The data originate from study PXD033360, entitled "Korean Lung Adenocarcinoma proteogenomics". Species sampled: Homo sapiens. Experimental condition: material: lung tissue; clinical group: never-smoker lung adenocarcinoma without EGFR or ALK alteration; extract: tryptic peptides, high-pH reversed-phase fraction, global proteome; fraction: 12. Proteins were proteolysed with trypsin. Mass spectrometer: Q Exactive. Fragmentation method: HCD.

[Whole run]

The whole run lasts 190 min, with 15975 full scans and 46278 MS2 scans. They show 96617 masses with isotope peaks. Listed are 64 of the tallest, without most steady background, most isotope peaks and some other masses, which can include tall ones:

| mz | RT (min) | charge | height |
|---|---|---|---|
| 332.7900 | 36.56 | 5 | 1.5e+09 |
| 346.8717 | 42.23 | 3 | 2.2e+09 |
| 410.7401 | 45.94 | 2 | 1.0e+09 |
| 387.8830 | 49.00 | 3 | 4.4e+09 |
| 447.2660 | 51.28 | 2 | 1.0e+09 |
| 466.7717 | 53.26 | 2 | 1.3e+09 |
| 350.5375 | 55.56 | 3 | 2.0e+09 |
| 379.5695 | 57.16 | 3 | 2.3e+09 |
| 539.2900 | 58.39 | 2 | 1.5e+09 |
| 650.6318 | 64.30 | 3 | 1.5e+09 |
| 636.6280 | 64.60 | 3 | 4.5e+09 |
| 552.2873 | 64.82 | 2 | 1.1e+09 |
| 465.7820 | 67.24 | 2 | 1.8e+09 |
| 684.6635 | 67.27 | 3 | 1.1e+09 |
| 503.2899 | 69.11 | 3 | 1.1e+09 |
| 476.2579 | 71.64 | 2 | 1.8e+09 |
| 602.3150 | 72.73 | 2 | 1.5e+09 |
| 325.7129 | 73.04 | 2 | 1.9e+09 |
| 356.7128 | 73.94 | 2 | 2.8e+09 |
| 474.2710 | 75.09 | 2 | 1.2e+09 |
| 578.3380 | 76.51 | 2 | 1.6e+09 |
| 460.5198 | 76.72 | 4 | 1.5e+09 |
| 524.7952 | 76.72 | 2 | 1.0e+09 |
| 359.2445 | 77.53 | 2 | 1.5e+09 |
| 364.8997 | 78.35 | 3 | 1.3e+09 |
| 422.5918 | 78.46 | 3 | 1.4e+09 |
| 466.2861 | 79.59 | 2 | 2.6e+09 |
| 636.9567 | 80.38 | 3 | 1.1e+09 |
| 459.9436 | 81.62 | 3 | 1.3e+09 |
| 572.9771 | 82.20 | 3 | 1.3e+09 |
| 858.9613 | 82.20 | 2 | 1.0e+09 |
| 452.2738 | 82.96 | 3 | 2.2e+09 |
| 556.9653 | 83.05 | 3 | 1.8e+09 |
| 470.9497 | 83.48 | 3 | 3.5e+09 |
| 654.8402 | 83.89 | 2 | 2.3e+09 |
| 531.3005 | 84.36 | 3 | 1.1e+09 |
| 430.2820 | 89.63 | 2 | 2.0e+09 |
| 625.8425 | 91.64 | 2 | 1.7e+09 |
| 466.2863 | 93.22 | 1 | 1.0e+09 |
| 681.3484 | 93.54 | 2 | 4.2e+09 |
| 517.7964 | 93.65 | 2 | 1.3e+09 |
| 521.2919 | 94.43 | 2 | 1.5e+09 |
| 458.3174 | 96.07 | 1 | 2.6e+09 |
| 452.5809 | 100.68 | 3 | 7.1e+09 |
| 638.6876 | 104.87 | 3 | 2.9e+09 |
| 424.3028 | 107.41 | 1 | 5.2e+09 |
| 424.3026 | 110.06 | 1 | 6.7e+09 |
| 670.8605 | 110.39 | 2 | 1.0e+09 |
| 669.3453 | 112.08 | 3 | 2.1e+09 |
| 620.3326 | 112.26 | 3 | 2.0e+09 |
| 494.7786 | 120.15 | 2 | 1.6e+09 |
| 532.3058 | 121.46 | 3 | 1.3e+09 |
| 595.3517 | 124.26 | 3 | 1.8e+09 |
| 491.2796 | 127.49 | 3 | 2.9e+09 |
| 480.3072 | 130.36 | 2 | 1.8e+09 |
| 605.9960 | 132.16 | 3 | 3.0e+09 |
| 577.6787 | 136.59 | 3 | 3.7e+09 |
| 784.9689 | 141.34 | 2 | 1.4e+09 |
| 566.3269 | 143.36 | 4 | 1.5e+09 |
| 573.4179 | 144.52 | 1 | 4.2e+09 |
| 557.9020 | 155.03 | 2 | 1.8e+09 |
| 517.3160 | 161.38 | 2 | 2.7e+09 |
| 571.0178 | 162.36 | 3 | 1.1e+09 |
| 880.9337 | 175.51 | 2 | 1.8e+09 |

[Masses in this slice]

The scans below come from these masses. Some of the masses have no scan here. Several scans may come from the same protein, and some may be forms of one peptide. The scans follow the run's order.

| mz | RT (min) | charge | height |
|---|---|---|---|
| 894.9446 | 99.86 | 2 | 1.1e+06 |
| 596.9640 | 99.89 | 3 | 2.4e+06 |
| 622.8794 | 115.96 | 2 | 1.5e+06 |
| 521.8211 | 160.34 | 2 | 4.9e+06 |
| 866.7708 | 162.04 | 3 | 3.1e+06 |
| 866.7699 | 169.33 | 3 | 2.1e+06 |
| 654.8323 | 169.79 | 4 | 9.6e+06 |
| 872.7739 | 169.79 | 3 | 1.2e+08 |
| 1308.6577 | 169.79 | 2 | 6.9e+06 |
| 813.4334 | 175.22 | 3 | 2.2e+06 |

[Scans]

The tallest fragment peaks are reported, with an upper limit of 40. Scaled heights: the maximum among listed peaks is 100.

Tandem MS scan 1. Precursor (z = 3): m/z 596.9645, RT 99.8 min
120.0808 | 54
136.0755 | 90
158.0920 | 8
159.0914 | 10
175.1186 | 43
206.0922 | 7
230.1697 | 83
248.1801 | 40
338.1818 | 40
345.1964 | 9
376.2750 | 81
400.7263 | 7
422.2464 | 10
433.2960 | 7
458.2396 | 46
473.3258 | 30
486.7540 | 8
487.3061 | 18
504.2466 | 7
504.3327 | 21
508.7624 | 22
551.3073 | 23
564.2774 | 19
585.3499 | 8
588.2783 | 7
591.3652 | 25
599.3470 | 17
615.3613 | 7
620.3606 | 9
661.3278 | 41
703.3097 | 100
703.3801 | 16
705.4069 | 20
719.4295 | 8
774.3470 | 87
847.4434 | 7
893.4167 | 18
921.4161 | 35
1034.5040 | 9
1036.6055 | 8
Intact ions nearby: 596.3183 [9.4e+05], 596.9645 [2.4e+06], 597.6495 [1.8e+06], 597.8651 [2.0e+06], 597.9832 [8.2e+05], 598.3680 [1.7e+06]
First choice: (tmt)-DNEDAFYNSQK(tmt) (99%)
Ion assignments:
mz,ion
703.3097,b4
136.0755,immonium Y
774.3470,b5
230.1697,whole tag
376.2750,y1
120.0808,immonium F
921.4161,b6
591.3652,y3
504.3327,y2
705.4069,y4
487.3061,y2-17
893.4167,a6
345.1964,b1
588.2783,b3

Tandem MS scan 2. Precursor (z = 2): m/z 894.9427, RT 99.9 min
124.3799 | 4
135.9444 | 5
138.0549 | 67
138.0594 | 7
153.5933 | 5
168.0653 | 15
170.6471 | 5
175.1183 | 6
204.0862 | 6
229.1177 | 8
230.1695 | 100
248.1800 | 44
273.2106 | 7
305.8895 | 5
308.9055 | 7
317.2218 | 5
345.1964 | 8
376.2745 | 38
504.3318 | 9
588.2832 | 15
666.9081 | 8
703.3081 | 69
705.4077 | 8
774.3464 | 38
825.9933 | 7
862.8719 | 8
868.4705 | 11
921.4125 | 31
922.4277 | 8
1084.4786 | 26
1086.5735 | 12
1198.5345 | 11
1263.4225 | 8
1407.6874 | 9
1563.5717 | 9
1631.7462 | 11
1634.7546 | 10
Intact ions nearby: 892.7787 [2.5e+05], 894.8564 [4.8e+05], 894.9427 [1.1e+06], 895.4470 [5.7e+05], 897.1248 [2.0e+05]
Same neutral mass as scan 1, at another charge and at about the same time. Recurring here: that scan's b1, b3, b4, b5, b6, y1, y2 and y4.
First choice: (tmt)-DNEDAFYNSQK(tmt) (99%)
Ion assignments:
mz,ion
230.1695,whole tag
703.3081,b4
774.3464,b5
376.2745,y1
921.4125,b6
1084.4786,b7
588.2832,b3
1086.5735,y7
868.4705,y5
504.3318,y2
345.1964,b1
705.4077,y4

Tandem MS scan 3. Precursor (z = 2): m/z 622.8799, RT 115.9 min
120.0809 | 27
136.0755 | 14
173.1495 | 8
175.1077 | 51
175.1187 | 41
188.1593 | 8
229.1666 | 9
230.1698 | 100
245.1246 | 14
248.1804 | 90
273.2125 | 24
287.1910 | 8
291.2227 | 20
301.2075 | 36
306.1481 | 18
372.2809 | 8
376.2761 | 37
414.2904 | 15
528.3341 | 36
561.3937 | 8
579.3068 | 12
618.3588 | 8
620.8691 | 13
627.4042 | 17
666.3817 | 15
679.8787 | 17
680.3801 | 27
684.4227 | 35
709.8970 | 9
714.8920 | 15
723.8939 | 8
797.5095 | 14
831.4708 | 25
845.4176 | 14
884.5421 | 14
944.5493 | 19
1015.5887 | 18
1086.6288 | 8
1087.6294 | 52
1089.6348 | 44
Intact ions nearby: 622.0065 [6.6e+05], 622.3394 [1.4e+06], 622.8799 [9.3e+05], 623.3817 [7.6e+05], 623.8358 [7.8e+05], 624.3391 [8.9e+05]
First choice: (tmt)-AINVGLSVSR (99%)
Ion assignments:
mz,ion
230.1698,whole tag
175.1187,y1
528.3341,b3
301.2075,b1
684.4227,b5
831.4708,y8
273.2125,a1
944.5493,y9
627.4042,b4
414.2904,b2
797.5095,b6
884.5421,b7
245.1246,y2-17
618.3588,y6

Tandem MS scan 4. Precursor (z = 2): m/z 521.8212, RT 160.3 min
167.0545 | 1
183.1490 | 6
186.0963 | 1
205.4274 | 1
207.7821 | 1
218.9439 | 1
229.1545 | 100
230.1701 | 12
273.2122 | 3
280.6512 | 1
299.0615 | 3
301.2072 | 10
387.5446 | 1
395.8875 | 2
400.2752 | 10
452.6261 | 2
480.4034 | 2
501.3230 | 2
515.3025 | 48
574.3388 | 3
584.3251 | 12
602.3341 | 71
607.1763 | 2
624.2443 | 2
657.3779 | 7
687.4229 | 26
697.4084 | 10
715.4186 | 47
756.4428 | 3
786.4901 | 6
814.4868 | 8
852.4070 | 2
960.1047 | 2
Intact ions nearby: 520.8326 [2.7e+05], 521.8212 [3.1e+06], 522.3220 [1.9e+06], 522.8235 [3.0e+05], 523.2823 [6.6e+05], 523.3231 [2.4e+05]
First choice: (tmt)-AVDSLVPI (99%)
Ion assignments:
mz,ion
229.1545,y2
602.3341,b4
515.3025,b3
715.4186,b5
687.4229,a5
584.3251,b4-18
230.1701,whole tag
301.2072,b1
400.2752,b2
697.4084,b5-18
814.4868,b6
786.4901,a6
574.3388,a4
273.2122,a1

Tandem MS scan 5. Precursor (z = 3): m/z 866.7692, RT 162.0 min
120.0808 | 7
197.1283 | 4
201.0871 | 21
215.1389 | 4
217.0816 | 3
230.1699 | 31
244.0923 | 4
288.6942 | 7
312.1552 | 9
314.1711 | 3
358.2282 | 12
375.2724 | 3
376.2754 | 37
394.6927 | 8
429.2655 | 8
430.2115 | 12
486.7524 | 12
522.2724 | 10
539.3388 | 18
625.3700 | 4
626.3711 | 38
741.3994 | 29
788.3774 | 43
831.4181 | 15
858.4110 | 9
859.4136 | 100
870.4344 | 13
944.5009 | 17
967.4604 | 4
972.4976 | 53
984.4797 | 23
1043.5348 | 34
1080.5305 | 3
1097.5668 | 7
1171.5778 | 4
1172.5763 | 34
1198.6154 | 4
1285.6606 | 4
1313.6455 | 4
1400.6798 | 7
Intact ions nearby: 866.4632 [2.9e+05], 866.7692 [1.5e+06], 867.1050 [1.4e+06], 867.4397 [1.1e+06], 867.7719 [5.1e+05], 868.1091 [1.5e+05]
First choice: (tmt)-QAFD(-h2o)DAIAELDTLNEDSYK(tmt) (45%); (tmt)-QAFDD(-h2o)AIAELDTLNEDSYK(tmt) (45%)
The peaks do not settle the modification site.
Ion assignments (first sequence):
mz,ion
859.4136,b6
972.4976,b7
788.3774,b5
626.3711,y3
376.2754,y1
1172.5763,b9
1043.5348,b8
230.1699,whole tag
741.3994,y4
984.4797,y6
201.0871,internal-AE
539.3388,y2
944.5009,a7
831.4181,a6
870.4344,y5
358.2282,b1
429.2655,b2
1400.6798,b11
120.0808,immonium F
1097.5668,y7
244.0923,internal-NE
967.4604,y6-17
1198.6154,y8
1313.6455,y9
1285.6606,b10
215.1389,internal-TL
197.1283,internal-TL-18
314.1711,internal-IAE
1080.5305,y7-17
217.0816,internal-DT

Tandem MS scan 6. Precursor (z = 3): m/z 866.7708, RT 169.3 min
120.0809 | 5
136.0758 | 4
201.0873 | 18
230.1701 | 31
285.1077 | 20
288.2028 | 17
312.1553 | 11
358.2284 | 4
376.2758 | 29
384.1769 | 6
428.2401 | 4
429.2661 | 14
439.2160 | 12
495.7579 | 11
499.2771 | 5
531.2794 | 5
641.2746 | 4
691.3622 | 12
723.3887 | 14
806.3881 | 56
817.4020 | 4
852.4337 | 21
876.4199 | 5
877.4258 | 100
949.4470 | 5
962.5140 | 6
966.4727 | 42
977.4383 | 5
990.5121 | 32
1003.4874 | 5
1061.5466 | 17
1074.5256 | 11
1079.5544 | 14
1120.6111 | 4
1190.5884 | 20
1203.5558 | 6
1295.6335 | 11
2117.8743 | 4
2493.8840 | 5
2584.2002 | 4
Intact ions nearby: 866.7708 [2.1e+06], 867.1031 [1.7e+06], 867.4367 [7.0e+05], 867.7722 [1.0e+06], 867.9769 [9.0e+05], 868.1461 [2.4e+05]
First choice: (tmt)-QAFDDAIAELDTLNED(-h2o)SYK(tmt) (65%); (tmt)-QAFDDAIAELDTLNEDS(-h2o)YK(tmt) (25%)
The peaks do not settle the modification site.
Ion assignments (first sequence):
mz,ion
877.4258,b6
806.3881,b5
966.4727,y6
990.5121,b7
230.1701,whole tag
376.2758,y1
852.4337,y5
1190.5884,b9
201.0873,internal-AE
1061.5466,b8
429.2661,b2
723.3887,y4
1079.5544,y7
691.3622,b4
1295.6335,y9
962.5140,a7
531.2794,y7-18^2
949.4470,y6-17
120.0809,immonium F
358.2284,b1
136.0758,immonium Y

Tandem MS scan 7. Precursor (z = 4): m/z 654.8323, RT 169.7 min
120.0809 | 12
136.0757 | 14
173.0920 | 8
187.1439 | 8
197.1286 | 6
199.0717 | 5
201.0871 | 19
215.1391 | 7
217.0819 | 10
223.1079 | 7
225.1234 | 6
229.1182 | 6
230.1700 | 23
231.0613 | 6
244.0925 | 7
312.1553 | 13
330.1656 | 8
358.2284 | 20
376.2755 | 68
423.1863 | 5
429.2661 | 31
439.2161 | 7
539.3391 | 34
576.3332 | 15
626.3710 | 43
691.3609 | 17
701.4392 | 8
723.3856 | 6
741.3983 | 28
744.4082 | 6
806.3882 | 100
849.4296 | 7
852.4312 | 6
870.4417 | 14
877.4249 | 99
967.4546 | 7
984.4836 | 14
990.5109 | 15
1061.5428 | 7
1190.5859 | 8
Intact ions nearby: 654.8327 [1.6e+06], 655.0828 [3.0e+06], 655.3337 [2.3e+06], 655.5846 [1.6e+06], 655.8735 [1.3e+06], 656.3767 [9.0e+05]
First choice: (tmt)-QAFDDAIAELDTLNEDSYK(tmt) (99%)
Ion assignments:
mz,ion
806.3882,b5
877.4249,b6
376.2755,y1
626.3710,y3
539.3391,y2
429.2661,b2
741.3983,y4
230.1700,whole tag
358.2284,b1
201.0871,internal-AE
691.3609,b4
990.5109,b7
576.3332,b3
984.4836,y6
870.4417,y5
136.0757,immonium Y
312.1553,internal-LDT-18
120.0809,immonium F
217.0819,internal-DT
1190.5859,b9
173.0920,internal-AE-28
330.1656,internal-LDT
187.1439,internal-TL-28
1061.5428,b8
849.4296,a6
967.4546,y6-17
244.0925,internal-NE
215.1391,internal-TL
197.1286,internal-TL-18
231.0613,internal-DD
852.4312,y5-18
229.1182,internal-LD
723.3856,y4-18
199.0717,internal-DT-18

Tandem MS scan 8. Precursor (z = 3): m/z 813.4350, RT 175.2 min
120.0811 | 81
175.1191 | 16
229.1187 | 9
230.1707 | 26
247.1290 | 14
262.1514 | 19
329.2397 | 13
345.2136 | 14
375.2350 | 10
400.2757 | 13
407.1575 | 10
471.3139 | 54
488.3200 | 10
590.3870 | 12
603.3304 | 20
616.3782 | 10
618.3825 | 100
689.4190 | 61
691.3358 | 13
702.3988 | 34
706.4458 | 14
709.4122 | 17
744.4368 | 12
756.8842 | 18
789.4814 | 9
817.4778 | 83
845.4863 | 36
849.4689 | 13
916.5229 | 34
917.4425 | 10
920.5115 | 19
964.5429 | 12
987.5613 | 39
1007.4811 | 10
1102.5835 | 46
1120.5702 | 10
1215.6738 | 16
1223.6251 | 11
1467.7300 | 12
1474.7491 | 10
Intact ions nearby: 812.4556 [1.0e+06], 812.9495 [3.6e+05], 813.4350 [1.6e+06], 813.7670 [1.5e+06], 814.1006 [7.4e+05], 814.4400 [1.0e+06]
First choice: (tmt)-VAAFAQFGSDLDAATQQLLSR (99%)
Ion assignments:
mz,ion
618.3825,b4
817.4778,b6
120.0811,immonium F
689.4190,b5
471.3139,b3
1102.5835,y10
987.5613,y9
845.4863,y7
916.5229,y8
230.1707,whole tag
262.1514,y2
175.1191,y1
1215.6738,y11
329.2397,b1
400.2757,b2
964.5429,b7
744.4368,y6
590.3870,a4
1223.6251,b10
375.2350,y3
1474.7491,y14
616.3782,y5
488.3200,y4
407.1575,internal-FGSD
229.1187,internal-DL
789.4814,a6

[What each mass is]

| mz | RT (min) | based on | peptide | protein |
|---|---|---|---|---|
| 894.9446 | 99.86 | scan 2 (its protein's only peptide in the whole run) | (tmt)-DNEDAFYNSQK(tmt) | TBC1D4 (rests on one peptide) |
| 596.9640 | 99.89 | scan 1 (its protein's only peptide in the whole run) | (tmt)-DNEDAFYNSQK(tmt) | TBC1D4 (rests on one peptide) |
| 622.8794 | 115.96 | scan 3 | (tmt)-AINVGLSVSR | ATP5F1A |
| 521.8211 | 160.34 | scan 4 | (tmt)-AVDSLVPI | ATP5F1A |
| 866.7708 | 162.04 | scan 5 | (tmt)-QAFD(-h2o)DAIAELDTLNEDSYK(tmt) (site uncertain) | YWHAH |
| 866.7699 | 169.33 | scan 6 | (tmt)-QAFDDAIAELDTLNED(-h2o)SYK(tmt) (site uncertain) | YWHAH |
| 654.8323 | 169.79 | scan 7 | (tmt)-QAFDDAIAELDTLNEDSYK(tmt) | YWHAH |
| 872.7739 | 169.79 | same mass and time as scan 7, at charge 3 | (tmt)-QAFDDAIAELDTLNEDSYK(tmt) | YWHAH |
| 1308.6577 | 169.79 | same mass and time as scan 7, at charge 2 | (tmt)-QAFDDAIAELDTLNEDSYK(tmt) | YWHAH |
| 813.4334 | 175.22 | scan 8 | (tmt)-VAAFAQFGSDLDAATQQLLSR | ATP5F1A |

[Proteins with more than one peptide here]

- Scans 3, 4 and 8: 3 peptides of ATP synthase F(1) complex subunit alpha, mitochondrial (ATP5F1A, P25705). These scans cover residues 195-202, 407-416 and 443-463 of its 553 residues.